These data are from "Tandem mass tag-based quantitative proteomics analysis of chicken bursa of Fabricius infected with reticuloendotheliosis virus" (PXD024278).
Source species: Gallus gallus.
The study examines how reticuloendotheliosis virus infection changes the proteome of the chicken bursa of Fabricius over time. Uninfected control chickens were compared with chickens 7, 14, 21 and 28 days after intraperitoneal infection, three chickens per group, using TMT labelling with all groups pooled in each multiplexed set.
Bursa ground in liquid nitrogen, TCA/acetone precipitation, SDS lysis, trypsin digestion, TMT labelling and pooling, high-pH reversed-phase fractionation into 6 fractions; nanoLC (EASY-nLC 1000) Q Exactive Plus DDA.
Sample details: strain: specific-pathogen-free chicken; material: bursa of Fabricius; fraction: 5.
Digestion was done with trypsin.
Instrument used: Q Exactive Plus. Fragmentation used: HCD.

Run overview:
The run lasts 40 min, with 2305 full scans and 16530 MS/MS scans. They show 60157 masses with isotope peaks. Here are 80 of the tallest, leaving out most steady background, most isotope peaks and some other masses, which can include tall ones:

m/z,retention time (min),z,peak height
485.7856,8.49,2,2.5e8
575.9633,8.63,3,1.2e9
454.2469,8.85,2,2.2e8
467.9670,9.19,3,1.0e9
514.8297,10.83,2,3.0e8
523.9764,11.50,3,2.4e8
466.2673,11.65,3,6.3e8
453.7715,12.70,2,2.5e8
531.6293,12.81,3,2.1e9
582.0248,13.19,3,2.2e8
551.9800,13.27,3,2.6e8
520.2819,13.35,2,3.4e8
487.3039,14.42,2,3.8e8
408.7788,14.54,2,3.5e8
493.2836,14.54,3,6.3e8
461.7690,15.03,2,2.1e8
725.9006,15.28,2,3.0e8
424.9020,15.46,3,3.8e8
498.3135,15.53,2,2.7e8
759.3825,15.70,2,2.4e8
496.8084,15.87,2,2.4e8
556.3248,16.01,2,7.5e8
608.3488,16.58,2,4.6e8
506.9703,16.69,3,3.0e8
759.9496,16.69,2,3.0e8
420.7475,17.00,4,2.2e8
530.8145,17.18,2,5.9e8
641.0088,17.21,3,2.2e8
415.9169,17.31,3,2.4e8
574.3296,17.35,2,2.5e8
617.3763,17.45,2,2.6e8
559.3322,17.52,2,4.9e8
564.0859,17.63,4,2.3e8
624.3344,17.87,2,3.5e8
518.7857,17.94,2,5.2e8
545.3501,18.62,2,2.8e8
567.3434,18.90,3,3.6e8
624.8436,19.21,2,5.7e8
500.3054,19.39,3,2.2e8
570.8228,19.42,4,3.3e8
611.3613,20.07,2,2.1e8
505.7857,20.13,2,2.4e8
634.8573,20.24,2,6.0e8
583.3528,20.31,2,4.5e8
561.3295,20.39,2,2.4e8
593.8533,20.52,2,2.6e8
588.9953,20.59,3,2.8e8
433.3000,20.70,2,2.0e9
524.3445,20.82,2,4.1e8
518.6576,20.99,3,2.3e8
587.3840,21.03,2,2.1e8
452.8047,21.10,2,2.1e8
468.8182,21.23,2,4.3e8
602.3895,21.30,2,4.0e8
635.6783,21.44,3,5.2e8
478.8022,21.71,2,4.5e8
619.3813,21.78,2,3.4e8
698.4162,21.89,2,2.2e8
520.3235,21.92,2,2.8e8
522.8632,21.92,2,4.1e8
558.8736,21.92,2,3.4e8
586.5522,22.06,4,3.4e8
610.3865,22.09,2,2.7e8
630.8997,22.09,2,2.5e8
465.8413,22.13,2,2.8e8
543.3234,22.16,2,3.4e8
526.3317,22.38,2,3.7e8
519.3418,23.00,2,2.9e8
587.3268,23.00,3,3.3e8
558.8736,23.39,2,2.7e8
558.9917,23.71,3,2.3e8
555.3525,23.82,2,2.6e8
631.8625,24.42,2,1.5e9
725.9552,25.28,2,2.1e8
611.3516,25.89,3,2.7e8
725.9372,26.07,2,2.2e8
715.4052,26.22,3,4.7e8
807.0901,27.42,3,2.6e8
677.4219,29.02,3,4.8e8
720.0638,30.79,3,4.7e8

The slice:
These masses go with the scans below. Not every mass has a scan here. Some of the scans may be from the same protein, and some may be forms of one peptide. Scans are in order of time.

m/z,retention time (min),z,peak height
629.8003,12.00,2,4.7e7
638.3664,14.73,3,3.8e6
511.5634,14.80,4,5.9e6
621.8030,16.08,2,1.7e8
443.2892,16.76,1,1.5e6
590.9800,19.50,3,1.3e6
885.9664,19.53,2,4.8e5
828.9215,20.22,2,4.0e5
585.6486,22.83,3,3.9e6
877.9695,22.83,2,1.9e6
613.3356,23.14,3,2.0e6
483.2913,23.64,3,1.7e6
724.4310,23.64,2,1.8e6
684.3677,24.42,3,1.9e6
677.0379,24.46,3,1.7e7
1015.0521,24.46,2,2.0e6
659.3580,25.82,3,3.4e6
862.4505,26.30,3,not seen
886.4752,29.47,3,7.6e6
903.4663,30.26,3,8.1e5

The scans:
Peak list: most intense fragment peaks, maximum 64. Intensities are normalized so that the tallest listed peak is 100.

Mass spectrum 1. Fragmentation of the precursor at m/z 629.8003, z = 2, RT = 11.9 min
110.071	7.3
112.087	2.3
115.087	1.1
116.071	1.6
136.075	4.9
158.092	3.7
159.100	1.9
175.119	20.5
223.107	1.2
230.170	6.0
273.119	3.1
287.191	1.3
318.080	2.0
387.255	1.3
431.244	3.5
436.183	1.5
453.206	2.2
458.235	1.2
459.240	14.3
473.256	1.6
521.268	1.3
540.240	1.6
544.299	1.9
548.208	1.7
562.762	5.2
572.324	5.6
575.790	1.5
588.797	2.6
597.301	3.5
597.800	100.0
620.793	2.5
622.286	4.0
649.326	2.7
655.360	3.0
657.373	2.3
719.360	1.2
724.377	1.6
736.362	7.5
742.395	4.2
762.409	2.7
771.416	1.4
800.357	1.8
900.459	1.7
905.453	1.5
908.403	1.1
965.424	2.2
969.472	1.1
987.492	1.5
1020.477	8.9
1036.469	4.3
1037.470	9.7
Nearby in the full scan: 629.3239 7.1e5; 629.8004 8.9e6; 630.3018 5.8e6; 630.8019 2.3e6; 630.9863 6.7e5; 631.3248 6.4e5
Peptide: (tmt)-GGDLM(ox)SYDR - confident, 99%
Labelled peaks: Imm-R-NH3 at 112.087; Imm-Y at 136.075; y1-NH3 at 158.092; y1 at 175.119; intact tag at 230.170; y2-NH3 at 273.119; b1 at 287.191; a3 at 431.244; y3-NH3 at 436.183; y3 at 453.206; b3 at 459.240; y4 at 540.240; b4 at 572.324; precursor-CH4SO++ at 597.800; precursor-H2O++ at 620.793; b5-CH4SO at 655.360; b5 at 719.360; y6-CH4SO at 736.362; b6-CH4SO at 742.395; y6 at 800.357; b7-CH4SO at 905.453; b8-CH4SO at 1020.477

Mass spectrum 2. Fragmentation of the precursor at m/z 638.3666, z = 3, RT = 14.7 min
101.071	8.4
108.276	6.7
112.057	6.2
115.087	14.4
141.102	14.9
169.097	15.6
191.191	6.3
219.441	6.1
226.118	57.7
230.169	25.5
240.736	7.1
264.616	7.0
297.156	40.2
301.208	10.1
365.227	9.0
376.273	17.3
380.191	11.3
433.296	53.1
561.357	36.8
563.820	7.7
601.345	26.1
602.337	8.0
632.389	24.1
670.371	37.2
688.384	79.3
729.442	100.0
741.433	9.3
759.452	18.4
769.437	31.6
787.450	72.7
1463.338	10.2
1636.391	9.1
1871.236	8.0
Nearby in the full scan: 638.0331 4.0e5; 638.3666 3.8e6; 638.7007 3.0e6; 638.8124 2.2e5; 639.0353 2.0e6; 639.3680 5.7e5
Peptide: (tmt)-AQTASVPQATPAQGK(tmt) - confident, 99%
Labelled peaks: Imm-Q at 101.071; internal PA-CO at 141.102; internal PA at 169.097; internal PQ at 226.118; intact tag at 230.169; internal PQA at 297.156; b1 at 301.208; y5++ at 365.227; y1 at 376.273; y2 at 433.296; y3 at 561.357; y9++ at 563.820; b4 at 601.345; y4 at 632.389; b5-H2O at 670.371; b5 at 688.384; y5 at 729.442; a6 at 759.452; b6-H2O at 769.437; b6 at 787.450

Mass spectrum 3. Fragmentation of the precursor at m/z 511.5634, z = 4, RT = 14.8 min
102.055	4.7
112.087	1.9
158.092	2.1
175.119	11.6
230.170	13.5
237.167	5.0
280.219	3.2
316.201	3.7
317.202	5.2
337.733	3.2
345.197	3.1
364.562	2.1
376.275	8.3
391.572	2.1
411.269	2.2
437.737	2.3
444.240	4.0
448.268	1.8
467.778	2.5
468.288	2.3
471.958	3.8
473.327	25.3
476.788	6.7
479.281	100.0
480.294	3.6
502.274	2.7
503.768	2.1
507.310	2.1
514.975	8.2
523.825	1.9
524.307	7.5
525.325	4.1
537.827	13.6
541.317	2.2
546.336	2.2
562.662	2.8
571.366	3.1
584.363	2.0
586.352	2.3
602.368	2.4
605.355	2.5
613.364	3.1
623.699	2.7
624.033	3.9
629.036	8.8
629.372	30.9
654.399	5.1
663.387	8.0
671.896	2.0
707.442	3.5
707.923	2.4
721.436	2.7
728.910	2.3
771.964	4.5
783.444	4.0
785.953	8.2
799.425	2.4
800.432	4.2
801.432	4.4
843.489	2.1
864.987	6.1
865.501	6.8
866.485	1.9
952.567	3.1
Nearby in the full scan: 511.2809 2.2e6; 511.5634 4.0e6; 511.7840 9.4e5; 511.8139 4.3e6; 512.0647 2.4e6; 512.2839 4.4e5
Peptide: (tmt)-K(tmt)SFNRPPGVEPK(tmt) - confident, 99%
Labelled peaks: Imm-E at 102.055; Imm-R-NH3 at 112.087; intact tag at 230.170; y2++ at 237.167; b2++ at 337.733; b5+++ at 364.562; y1 at 376.275; b3++ at 411.269; b8+++ at 448.268; y7-H2O++ at 467.778; b4++ at 468.288; y2 at 473.327; y7++ at 476.788; precursor-NH3++++ at 507.310; b10+++ at 524.307; b5-NH3++ at 537.827; b5++ at 546.336; y3-H2O at 584.363; b6-NH3++ at 586.352; y3 at 602.368; b8-NH3++ at 663.387; b8++ at 671.896; b9++ at 721.436; y11++ at 728.910; b10++ at 785.953; y7 at 952.567

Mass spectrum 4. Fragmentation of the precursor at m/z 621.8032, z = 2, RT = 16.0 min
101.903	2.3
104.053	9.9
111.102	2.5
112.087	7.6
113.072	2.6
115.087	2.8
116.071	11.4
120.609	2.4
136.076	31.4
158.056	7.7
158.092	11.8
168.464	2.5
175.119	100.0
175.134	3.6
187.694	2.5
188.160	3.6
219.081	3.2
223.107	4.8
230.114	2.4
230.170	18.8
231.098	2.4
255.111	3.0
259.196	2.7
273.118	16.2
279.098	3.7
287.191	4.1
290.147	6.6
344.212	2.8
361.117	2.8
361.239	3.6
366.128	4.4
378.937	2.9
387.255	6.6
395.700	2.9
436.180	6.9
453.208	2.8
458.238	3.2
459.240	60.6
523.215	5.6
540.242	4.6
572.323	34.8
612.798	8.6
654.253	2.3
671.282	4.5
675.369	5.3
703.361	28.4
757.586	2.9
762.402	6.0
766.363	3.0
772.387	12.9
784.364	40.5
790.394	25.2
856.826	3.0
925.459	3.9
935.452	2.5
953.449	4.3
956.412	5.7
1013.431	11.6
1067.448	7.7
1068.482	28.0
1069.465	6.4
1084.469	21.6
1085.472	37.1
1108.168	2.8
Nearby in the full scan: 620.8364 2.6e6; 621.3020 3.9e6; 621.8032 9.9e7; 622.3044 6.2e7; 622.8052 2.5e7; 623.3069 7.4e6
Against scan 1, this peptide measures about 15.99 Da lighter. The peaks in common include that scan's b1, b3, b4, y1, y3 and y4. Shifted by that mass: scan 1's b5 to 703.361, y6 to 784.364.
Peptide: (tmt)-GGDLMSYDR - confident, 99%
Labelled peaks: Imm-M at 104.053; Imm-R-NH3 at 112.087; Imm-Y at 136.076; y1-NH3 at 158.092; y1 at 175.119; internal MS at 219.081; intact tag at 230.170; a1 at 259.196; y2-NH3 at 273.118; internal YD at 279.098; b1 at 287.191; y2 at 290.147; b2 at 344.212; internal SYD at 366.128; y3-NH3 at 436.180; y3 at 453.208; b3 at 459.240; y4-NH3 at 523.215; y4 at 540.242; b4 at 572.323; precursor-H2O++ at 612.798; y5-NH3 at 654.253; y5 at 671.282; a5 at 675.369; b5 at 703.361; a6 at 762.402; b6-H2O at 772.387; y6 at 784.364; b6 at 790.394; a7 at 925.459; b7-H2O at 935.452; b7 at 953.449; y8 at 956.412; b8 at 1068.482

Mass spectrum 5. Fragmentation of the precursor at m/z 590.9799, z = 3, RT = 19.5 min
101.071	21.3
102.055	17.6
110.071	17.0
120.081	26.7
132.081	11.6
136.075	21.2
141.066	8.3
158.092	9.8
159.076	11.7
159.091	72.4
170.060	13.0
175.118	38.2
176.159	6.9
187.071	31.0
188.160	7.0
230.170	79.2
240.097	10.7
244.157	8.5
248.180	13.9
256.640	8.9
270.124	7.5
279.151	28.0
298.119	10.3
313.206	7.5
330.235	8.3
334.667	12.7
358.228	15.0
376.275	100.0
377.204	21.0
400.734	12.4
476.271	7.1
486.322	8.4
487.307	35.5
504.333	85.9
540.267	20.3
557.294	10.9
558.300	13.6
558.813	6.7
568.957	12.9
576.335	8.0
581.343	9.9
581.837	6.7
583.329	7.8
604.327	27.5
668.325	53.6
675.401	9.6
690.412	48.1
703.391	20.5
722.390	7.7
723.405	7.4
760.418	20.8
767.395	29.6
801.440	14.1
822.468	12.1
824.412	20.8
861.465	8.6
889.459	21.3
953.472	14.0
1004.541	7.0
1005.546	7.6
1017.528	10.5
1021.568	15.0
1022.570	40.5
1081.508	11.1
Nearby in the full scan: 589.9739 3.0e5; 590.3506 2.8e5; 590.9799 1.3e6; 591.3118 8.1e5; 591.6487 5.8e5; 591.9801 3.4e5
Peptide: (tmt)-M(ox)YQVGEQWQK(tmt) - confident, 99%
Labelled peaks: Imm-Q at 101.071; Imm-E at 102.055; Imm-Y at 136.075; internal GE-CO at 159.076; Imm-W at 159.091; internal GE at 187.071; intact tag at 230.170; y2-NH3++ at 244.157; y1 at 376.275; b1 at 377.204; b2-CH4SO at 476.271; y2-H2O at 486.322; y2-NH3 at 487.307; y2 at 504.333; b2 at 540.267; b3-CH4SO at 604.327; b3 at 668.325; y3 at 690.412; b4-CH4SO at 703.391; b5-CH4SO at 760.418; b4 at 767.395; y4-NH3 at 801.440; b5 at 824.412; b6-CH4SO at 889.459; y6 at 1004.541; y6 isotope at 1005.546; b7 at 1081.508

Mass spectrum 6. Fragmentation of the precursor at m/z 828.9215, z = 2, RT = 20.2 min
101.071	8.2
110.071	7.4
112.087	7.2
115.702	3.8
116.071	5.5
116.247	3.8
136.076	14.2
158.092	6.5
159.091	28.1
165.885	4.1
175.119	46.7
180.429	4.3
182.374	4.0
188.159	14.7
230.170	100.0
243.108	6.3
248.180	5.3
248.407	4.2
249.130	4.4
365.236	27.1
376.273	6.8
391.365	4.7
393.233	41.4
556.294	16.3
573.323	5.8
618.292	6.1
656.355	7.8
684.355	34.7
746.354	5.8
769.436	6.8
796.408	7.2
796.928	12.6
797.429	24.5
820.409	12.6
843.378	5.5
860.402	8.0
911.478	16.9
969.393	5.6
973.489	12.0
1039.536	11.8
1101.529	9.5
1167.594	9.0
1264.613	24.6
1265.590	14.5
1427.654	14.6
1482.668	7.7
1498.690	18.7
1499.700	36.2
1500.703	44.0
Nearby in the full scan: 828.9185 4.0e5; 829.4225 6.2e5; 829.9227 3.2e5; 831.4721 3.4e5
Peptide: (tmt)-YYQINQQWER - confident, 99%
Labelled peaks: Imm-Q at 101.071; Imm-R-NH3 at 112.087; Imm-Y at 136.076; y1-NH3 at 158.092; Imm-W at 159.091; y1 at 175.119; intact tag at 230.170; internal NQ at 243.108; a1 at 365.236; b1 at 393.233; b2 at 556.294; y4 at 618.292; a3 at 656.355; b3 at 684.355; y5 at 746.354; a4 at 769.436; b4 at 797.429; precursor-NH3++ at 820.409; y6-NH3 at 843.378; y6 at 860.402; b5 at 911.478; y7 at 973.489; b6 at 1039.536; y8 at 1101.529; b7 at 1167.594; y9 at 1264.613

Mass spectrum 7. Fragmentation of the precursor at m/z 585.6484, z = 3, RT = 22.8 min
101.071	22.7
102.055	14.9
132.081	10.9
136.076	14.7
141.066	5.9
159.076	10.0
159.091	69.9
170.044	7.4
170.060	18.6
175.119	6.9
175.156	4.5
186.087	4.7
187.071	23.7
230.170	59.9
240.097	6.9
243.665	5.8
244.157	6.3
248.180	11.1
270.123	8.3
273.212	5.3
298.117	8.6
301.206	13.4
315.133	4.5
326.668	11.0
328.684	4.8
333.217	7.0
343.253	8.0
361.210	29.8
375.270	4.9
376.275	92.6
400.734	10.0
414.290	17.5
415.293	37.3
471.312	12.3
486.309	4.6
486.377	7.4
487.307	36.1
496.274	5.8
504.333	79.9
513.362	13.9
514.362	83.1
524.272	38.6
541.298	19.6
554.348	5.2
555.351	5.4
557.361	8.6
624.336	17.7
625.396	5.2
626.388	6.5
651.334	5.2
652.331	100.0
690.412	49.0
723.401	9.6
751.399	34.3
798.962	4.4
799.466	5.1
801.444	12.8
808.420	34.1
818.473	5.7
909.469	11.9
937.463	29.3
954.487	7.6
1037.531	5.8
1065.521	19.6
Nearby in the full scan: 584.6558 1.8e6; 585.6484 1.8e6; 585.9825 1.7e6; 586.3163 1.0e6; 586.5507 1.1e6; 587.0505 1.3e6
Relative to scan 5, this peptide measures about 15.99 Da lighter. Shared peaks include that scan's y1, y2 and y3. Moved by the same mass: that scan's b1 to 361.210, b2 to 524.272, b3 to 652.331, b4 to 751.399, b5 to 808.420.
Peptide: (tmt)-MYQVGEQWQK(tmt) - confident, 99%
Labelled peaks: Imm-Q at 101.071; Imm-E at 102.055; Imm-Y at 136.076; internal GE-CO at 159.076; Imm-W at 159.091; internal GE at 187.071; intact tag at 230.170; y2-NH3++ at 244.157; a1 at 333.217; b1 at 361.210; y1 at 376.275; y2-NH3 at 487.307; a2 at 496.274; y2 at 504.333; b2 at 524.272; a3 at 624.336; b3 at 652.331; y3 at 690.412; a4 at 723.401; b4 at 751.399; y4-NH3 at 801.444; b5 at 808.420; y4 at 818.473; a6 at 909.469; b6 at 937.463; a7 at 1037.531; b7 at 1065.521

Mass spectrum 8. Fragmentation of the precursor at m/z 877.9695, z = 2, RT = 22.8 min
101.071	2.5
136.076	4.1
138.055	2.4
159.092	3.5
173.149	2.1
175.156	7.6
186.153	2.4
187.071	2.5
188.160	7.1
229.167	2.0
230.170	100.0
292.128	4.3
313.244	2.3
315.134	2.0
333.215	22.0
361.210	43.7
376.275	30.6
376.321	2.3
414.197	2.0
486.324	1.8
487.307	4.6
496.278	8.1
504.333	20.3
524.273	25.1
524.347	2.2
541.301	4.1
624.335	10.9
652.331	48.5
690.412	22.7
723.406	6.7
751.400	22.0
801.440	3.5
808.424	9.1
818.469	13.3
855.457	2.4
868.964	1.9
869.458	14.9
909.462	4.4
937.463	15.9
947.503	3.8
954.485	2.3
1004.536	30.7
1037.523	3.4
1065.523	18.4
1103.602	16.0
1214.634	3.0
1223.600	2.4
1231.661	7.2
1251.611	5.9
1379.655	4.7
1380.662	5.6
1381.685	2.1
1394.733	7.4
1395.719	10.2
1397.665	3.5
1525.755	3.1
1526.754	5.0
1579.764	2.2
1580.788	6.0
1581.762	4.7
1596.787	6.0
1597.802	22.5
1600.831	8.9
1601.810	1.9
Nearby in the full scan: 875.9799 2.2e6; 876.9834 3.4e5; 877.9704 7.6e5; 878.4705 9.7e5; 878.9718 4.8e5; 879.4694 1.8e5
The same neutral mass as scan 7, in a different charge state and at about the same time. Shared peaks include scan 7's b4, b5, b6, b7, y1, y2, y3 and y4.
Peptide: (tmt)-MYQVGEQWQK(tmt) - confident, 99%
Labelled peaks: Imm-Q at 101.071; Imm-Y at 136.076; Imm-W at 159.092; internal GE at 187.071; intact tag at 230.170; internal YQ at 292.128; a1 at 333.215; b1 at 361.210; y1 at 376.275; internal QVGE at 414.197; y2-H2O at 486.324; y2-NH3 at 487.307; a2 at 496.278; y2 at 504.333; b2 at 524.273; a3 at 624.335; b3 at 652.331; y3 at 690.412; a4 at 723.406; b4 at 751.400; y4-NH3 at 801.440; b5 at 808.424; y4 at 818.469; precursor-H2O++ at 868.964; precursor-NH3++ at 869.458; a6 at 909.462; b6 at 937.463; y6 at 1004.536; a7 at 1037.523; b7 at 1065.523; y7 at 1103.602; y8-NH3 at 1214.634; a8 at 1223.600; y8 at 1231.661; b8 at 1251.611; b9 at 1379.655; b9 isotope at 1380.662; y9 at 1394.733

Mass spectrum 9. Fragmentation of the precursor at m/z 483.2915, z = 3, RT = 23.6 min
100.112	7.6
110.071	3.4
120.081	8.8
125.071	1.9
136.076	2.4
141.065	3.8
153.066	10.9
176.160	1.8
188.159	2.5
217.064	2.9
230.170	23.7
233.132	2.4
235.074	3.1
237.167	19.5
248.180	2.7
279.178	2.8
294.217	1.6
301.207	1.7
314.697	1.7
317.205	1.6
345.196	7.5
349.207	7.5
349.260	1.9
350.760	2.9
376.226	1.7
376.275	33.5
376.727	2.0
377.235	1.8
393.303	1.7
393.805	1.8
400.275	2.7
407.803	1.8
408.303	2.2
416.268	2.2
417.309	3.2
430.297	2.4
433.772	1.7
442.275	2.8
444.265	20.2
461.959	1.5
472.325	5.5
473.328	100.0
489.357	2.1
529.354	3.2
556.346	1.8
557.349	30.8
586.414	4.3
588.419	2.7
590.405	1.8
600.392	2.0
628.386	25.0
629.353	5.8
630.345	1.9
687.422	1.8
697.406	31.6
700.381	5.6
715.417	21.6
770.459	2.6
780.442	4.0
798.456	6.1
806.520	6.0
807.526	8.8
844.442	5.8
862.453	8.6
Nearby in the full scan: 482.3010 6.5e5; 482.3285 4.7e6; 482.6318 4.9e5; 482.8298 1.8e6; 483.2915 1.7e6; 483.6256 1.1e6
Peptide: (tmt)-DVLASM(ox)IPK(tmt) - confident, 99%
Labelled peaks: internal SM(ox)-H2O at 217.064; intact tag at 230.170; internal SM(ox) at 235.074; y2++ at 237.167; a1 at 317.205; b1 at 345.196; y1 at 376.275; a2 at 416.268; b2 at 444.265; precursor-CH4SO+++ at 461.959; y2 at 473.328; a3 at 529.354; b3 at 557.349; y3 at 586.414; a4 at 600.392; b4 at 628.386; a5 at 687.422; b5-H2O at 697.406; b5 at 715.417; b6-CH4SO at 798.456; b6-H2O at 844.442; b6 at 862.453

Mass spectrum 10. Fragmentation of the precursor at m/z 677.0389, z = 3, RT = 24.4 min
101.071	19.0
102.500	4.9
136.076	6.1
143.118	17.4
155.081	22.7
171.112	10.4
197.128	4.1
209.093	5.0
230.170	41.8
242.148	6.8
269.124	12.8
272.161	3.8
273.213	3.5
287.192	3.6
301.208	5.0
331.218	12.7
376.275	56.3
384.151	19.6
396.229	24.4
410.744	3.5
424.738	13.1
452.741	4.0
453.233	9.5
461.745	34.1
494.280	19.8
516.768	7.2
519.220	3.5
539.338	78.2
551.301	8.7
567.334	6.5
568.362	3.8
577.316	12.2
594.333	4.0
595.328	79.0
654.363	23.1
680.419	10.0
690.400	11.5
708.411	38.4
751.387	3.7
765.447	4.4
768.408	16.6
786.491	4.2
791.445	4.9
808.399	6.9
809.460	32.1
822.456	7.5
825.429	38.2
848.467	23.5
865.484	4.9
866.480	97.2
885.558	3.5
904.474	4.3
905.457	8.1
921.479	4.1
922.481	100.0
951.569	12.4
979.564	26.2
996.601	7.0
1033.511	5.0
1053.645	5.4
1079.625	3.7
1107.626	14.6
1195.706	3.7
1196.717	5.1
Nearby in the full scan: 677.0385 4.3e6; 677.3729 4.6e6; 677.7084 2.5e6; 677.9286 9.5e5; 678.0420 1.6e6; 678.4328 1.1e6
Peptide: (tmt)-TYTITGLQPGNDYK(tmt) - confident, 99%
Labelled peaks: Imm-Q at 101.071; Imm-Y at 136.076; internal GL-CO at 143.118; internal PG at 155.081; internal GL at 171.112; intact tag at 230.170; internal LQ at 242.148; internal PGN at 269.124; internal ITG at 272.161; b1 at 331.218; y1 at 376.275; internal PGND at 384.151; y6-H2O++ at 452.741; y6-NH3++ at 453.233; y6++ at 461.745; b2 at 494.280; y7-H2O++ at 516.768; y2 at 539.338; a3 at 567.334; b3-H2O at 577.316; b3 at 595.328; y3 at 654.363; a4 at 680.419; b4-H2O at 690.400; b4 at 708.411; y4-NH3 at 751.387; y4 at 768.408; b5-H2O at 791.445; y5-NH3 at 808.399; b5 at 809.460; y5 at 825.429; b6-H2O at 848.467; b6 at 866.480; y6-H2O at 904.474; y6-NH3 at 905.457; y6 at 922.481; a7 at 951.569; b7 at 979.564; y7-NH3 at 1033.511; a8 at 1079.625; b8 at 1107.626

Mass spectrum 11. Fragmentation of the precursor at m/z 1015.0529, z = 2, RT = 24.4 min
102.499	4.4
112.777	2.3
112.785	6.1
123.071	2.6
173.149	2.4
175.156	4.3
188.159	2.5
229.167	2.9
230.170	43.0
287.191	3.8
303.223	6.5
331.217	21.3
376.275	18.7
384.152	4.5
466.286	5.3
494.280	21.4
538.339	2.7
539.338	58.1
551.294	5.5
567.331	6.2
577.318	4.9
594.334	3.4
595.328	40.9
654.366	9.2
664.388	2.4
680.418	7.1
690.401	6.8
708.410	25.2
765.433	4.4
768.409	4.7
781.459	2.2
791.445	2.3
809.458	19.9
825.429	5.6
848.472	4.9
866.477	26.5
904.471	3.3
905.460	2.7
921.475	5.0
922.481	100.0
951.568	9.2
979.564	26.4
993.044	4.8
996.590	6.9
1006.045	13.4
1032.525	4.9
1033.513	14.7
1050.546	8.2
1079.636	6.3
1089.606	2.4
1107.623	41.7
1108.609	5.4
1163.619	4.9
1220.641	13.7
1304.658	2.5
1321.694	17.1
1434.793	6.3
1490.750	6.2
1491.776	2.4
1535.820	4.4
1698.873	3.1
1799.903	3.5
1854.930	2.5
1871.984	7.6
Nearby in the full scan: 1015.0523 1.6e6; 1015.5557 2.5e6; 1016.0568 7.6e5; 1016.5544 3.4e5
The same neutral mass as scan 10, at another charge and at about the same time. The peaks in common include that scan's b7, b8, y1, y2, y3, y4, y5 and y6.
Peptide: (tmt)-TYTITGLQPGNDYK(tmt) - confident, 99%
Labelled peaks: intact tag at 230.170; a1 at 303.223; b1 at 331.217; y1 at 376.275; internal PGND at 384.152; a2 at 466.286; b2 at 494.280; y2 at 539.338; a3 at 567.331; b3-H2O at 577.318; b3 at 595.328; y3 at 654.366; a4 at 680.418; b4-H2O at 690.401; b4 at 708.410; y4 at 768.409; a5 at 781.459; b5-H2O at 791.445; b5 at 809.458; y5 at 825.429; b6-H2O at 848.472; b6 at 866.477; y6-H2O at 904.471; y6-NH3 at 905.460; y6 at 922.481; a7 at 951.568; b7 at 979.564; precursor-H2O++ at 1006.045; y7-H2O at 1032.525; y7-NH3 at 1033.513; y7 at 1050.546; b8-H2O at 1089.606; b8 at 1107.623; y8 at 1163.619; y9 at 1220.641; y10-NH3 at 1304.658; y10 at 1321.694; b12 at 1490.750; y12 at 1535.820; y13 at 1698.873

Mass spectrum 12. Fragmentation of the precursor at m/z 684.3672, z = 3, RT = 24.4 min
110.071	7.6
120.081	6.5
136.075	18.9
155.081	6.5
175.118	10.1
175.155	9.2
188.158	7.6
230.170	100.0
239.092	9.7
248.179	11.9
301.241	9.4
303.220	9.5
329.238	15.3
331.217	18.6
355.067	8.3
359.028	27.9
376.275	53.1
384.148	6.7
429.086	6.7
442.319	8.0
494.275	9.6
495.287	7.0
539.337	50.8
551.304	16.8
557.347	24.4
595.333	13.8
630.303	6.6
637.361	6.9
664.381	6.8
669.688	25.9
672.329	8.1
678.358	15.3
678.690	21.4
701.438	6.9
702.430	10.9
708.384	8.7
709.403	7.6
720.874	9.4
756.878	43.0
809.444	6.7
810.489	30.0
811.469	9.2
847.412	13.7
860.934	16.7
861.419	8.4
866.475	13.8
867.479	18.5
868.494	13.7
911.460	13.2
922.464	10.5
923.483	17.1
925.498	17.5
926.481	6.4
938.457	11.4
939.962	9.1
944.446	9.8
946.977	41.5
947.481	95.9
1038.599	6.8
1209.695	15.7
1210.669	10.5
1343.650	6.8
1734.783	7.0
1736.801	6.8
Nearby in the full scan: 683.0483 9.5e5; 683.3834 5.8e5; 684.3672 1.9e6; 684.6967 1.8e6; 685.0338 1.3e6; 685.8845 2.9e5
Against scan 10, this peptide measures about 21.98 Da heavier. Shared peaks include that scan's b1, b2, b3, b5, b6, y1 and y2. Shifted by that mass: that scan's y5 to 847.412, y6 to 944.446.
Peptide: (tmt)-TYTITGLQPGNDYK(tmt) with a sodium ion in place of a proton (+21.982 Da) (unlocalised) - probable, 90%
Labelled peaks: Imm-Y at 136.075; intact tag at 230.170; a1 at 303.220; b1 at 331.217; y1 at 376.275; b2 at 494.275; y2 at 539.337; b3 at 595.333; y10++ at 672.329; precursor-H2O+++ at 678.358; precursor-NH3+++ at 678.690; b5 at 809.444; y5 at 847.412; y13++ at 860.934; b6 at 866.475; y6 at 944.446; y10 at 1343.650

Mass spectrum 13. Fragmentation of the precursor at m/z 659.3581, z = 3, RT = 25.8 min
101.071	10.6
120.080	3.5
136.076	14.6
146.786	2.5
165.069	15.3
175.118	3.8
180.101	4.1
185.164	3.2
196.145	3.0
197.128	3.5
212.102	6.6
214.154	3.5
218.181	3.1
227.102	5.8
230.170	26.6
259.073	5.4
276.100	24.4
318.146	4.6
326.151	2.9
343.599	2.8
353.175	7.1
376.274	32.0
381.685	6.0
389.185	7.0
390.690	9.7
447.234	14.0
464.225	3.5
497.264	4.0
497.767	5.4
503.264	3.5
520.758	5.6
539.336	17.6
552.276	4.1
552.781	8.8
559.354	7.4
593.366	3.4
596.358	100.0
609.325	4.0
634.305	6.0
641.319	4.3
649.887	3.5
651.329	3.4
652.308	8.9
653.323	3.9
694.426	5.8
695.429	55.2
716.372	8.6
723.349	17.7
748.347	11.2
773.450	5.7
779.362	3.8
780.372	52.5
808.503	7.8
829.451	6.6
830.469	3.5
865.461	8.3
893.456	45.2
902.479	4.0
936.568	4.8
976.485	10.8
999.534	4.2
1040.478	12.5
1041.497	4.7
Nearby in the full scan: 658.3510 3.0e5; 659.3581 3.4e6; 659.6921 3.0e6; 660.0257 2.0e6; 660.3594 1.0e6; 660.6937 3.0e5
Peptide: (tmt)-SM(ox)STAGLM(ox)QLVGYK(tmt) - confident, 99%
Labelled peaks: Imm-Q at 101.071; Imm-Y at 136.076; intact tag at 230.170; internal M(ox)Q at 276.100; internal GLM(ox) at 318.146; y1 at 376.274; internal LM(ox)Q at 389.185; y2 at 539.336; y3 at 596.358; b4-H2O at 634.305; b4 at 652.308; y4 at 695.429; b6-CH4SO at 716.372; b5 at 723.349; b6 at 780.372; y5 at 808.503; a7 at 865.461; b7 at 893.456; y6 at 936.568

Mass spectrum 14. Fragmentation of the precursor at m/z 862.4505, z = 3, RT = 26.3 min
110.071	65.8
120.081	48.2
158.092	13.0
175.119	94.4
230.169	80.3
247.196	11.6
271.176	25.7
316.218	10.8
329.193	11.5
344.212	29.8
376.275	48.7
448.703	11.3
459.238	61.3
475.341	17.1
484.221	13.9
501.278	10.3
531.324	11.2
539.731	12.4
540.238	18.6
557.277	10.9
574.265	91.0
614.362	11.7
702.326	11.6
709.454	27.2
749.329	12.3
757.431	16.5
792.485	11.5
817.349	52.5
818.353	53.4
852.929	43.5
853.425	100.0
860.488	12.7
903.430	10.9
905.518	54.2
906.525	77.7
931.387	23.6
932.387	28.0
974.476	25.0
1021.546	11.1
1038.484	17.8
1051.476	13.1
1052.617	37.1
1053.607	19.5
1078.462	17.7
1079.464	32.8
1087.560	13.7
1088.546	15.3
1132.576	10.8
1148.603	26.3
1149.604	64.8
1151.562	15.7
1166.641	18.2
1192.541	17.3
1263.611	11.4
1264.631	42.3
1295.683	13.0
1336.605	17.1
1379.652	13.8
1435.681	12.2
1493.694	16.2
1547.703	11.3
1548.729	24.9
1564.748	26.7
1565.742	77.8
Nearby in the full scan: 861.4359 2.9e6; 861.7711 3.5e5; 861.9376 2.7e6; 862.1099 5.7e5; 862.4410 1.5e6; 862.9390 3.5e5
Peptide: (tmt)-LEDVASEDNNLADLM(ox)PHVK(tmt) with an M+1 precursor - possible, 55% / (tmt)-LGC(cam)M(ox)GRGAQEVK(tmt)EEPFFR - unlikely, 5% / something else - possible, 40%
Labelled peaks for the leading candidate: Imm-H at 110.071; intact tag at 230.169; y1 at 376.275; y2 at 475.341; y4 at 709.454; b5 at 757.431; b8 at 1088.546

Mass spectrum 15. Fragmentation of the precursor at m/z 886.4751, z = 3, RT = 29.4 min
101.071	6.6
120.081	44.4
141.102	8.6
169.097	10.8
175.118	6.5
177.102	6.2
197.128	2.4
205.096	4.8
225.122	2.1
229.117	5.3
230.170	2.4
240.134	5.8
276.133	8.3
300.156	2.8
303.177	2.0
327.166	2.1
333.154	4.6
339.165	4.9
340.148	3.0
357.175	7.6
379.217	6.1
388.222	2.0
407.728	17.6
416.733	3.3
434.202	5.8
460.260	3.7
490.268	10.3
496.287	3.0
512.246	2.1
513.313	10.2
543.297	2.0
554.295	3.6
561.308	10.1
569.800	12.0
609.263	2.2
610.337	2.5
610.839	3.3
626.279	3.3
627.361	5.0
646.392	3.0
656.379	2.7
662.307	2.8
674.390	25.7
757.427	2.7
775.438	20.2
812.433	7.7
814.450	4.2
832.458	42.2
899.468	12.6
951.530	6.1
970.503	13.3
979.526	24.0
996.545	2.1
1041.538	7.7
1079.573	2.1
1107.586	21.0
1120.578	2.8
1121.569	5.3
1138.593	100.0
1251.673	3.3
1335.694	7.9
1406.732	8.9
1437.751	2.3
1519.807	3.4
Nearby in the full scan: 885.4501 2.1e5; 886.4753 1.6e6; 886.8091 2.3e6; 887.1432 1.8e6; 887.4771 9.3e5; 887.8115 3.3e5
Peptide: (tmt)-TETITGFQIDAIPAASGQNPIQR - confident, 99%
Labelled peaks: Imm-Q at 101.071; Imm-F at 120.081; internal PA-CO at 141.102; internal PA at 169.097; y1 at 175.118; internal GF-CO at 177.102; internal GF at 205.096; internal ID at 229.117; intact tag at 230.170; internal PAA at 240.134; internal FQ at 276.133; internal IDA at 300.156; y2 at 303.177; internal PAAS at 327.166; internal GFQ at 333.154; internal QID at 357.175; internal TGFQ at 434.202; b2 at 460.260; y4-NH3 at 496.287; internal PAASGQ at 512.246; y4 at 513.313; b3-H2O at 543.297; b3 at 561.308; y11++ at 569.800; y5 at 627.361; a4 at 646.392; b4-H2O at 656.379; b4 at 674.390; b5-H2O at 757.427; b5 at 775.438; y7 at 812.433; b6-H2O at 814.450; b6 at 832.458; y8 at 899.468; a7 at 951.530; y9 at 970.503; b7 at 979.526; y10 at 1041.538; b8 at 1107.586; y11-H2O at 1120.578; y11-NH3 at 1121.569; y11 at 1138.593; y12 at 1251.673; b10 at 1335.694; b11 at 1406.732; y14 at 1437.751; b12 at 1519.807

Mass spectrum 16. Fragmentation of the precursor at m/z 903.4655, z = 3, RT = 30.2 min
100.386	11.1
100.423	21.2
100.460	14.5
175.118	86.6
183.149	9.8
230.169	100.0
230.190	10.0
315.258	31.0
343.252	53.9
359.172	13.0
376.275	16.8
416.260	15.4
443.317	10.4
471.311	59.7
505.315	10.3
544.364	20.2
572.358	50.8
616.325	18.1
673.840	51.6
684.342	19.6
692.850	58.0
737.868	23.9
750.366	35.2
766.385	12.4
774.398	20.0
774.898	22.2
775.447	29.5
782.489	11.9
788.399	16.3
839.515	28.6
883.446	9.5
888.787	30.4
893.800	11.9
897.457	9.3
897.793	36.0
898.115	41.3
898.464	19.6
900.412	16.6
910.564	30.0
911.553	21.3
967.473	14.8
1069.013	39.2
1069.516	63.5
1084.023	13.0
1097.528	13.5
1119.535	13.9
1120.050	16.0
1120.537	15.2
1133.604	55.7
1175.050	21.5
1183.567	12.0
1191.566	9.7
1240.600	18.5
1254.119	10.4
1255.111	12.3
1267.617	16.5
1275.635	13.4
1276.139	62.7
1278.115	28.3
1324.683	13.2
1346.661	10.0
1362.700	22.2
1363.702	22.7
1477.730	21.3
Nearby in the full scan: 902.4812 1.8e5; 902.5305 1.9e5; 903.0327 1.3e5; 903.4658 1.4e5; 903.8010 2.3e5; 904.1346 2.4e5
Peptide: (tmt)-LQTPIGAPSDDQTPFNPYVLQR plus a sodium ion in place of a proton (+21.982 Da), site not determined - probable, 90%
Labelled peaks: y1 at 175.118; intact tag at 230.169; a1 at 315.258; b1 at 343.252; internal PFN at 359.172; y3 at 416.260; a2 at 443.317; b2 at 471.311; a3 at 544.364; b3 at 572.358; y12++ at 750.366; y6 at 775.447; b5 at 782.489; b6 at 839.515; precursor-H2O+++ at 897.457; precursor-NH3+++ at 897.793; y19++ at 1069.013; y19++ isotope at 1069.516; y20++ at 1119.535; y9 at 1133.604; y21-NH3++ at 1175.050; y21++ at 1183.567; b11 at 1346.661; y11 at 1362.700; y11 isotope at 1363.702

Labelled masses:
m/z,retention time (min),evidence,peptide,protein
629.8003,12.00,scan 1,(tmt)-GGDLM(ox)SYDR,HNRNPK
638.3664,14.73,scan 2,(tmt)-AQTASVPQATPAQGK(tmt),FN1
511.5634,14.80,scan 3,(tmt)-K(tmt)SFNRPPGVEPK(tmt),SYK
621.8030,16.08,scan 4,(tmt)-GGDLMSYDR,HNRNPK
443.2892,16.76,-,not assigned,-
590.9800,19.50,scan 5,(tmt)-M(ox)YQVGEQWQK(tmt),FN1
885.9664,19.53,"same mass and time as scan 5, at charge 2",(tmt)-M(ox)YQVGEQWQK(tmt),FN1
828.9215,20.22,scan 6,(tmt)-YYQINQQWER,FN1
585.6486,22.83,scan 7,(tmt)-MYQVGEQWQK(tmt),FN1
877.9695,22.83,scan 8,(tmt)-MYQVGEQWQK(tmt),FN1
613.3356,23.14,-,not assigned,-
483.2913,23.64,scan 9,(tmt)-DVLASM(ox)IPK(tmt),Citrate synthase (A0A8V1A0Y3)
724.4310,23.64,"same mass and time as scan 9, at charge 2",(tmt)-DVLASM(ox)IPK(tmt),Citrate synthase (A0A8V1A0Y3)
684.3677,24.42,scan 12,"(tmt)-TYTITGLQPGNDYK(tmt) and a sodium ion in place of a proton (+21.982 Da), position not fixed by the fragments",FN1
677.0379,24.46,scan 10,(tmt)-TYTITGLQPGNDYK(tmt),FN1
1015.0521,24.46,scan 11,(tmt)-TYTITGLQPGNDYK(tmt),FN1
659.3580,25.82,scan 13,(tmt)-SM(ox)STAGLM(ox)QLVGYK(tmt),Citrate synthase (A0A8V1A0Y3)
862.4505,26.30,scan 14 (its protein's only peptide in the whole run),(tmt)-LEDVASEDNNLADLM(ox)PHVK(tmt) with an M+1 precursor (uncertain),"SKIV2L2, if the peptide is right (rests on one peptide)"
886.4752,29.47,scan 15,(tmt)-TETITGFQIDAIPAASGQNPIQR,FN1
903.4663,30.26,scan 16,"(tmt)-LQTPIGAPSDDQTPFNPYVLQR and a sodium ion in place of a proton (+21.982 Da), position not fixed by the fragments",SYK

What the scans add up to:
- Scans 2, 5, 6, 7, 8, 10, 11, 12 and 15: 5 peptides of Fibronectin (FN1, P11722). These scans cover residues 37-51, 60-69, 1933-1955, 1963-1976 and 2397-2406 of its 2483 residues.
- Scans 3 and 16: 2 peptides of Tyrosine-protein kinase SYK (SYK, F1N9Y5). These scans cover residues 104-115 and 282-303 of its 613 residues.
- Scans 9 and 13: 2 peptides of Citrate synthase (CS, A0A8V1A0Y3). These scans cover residues 39-47 and 455-468 of its 511 residues.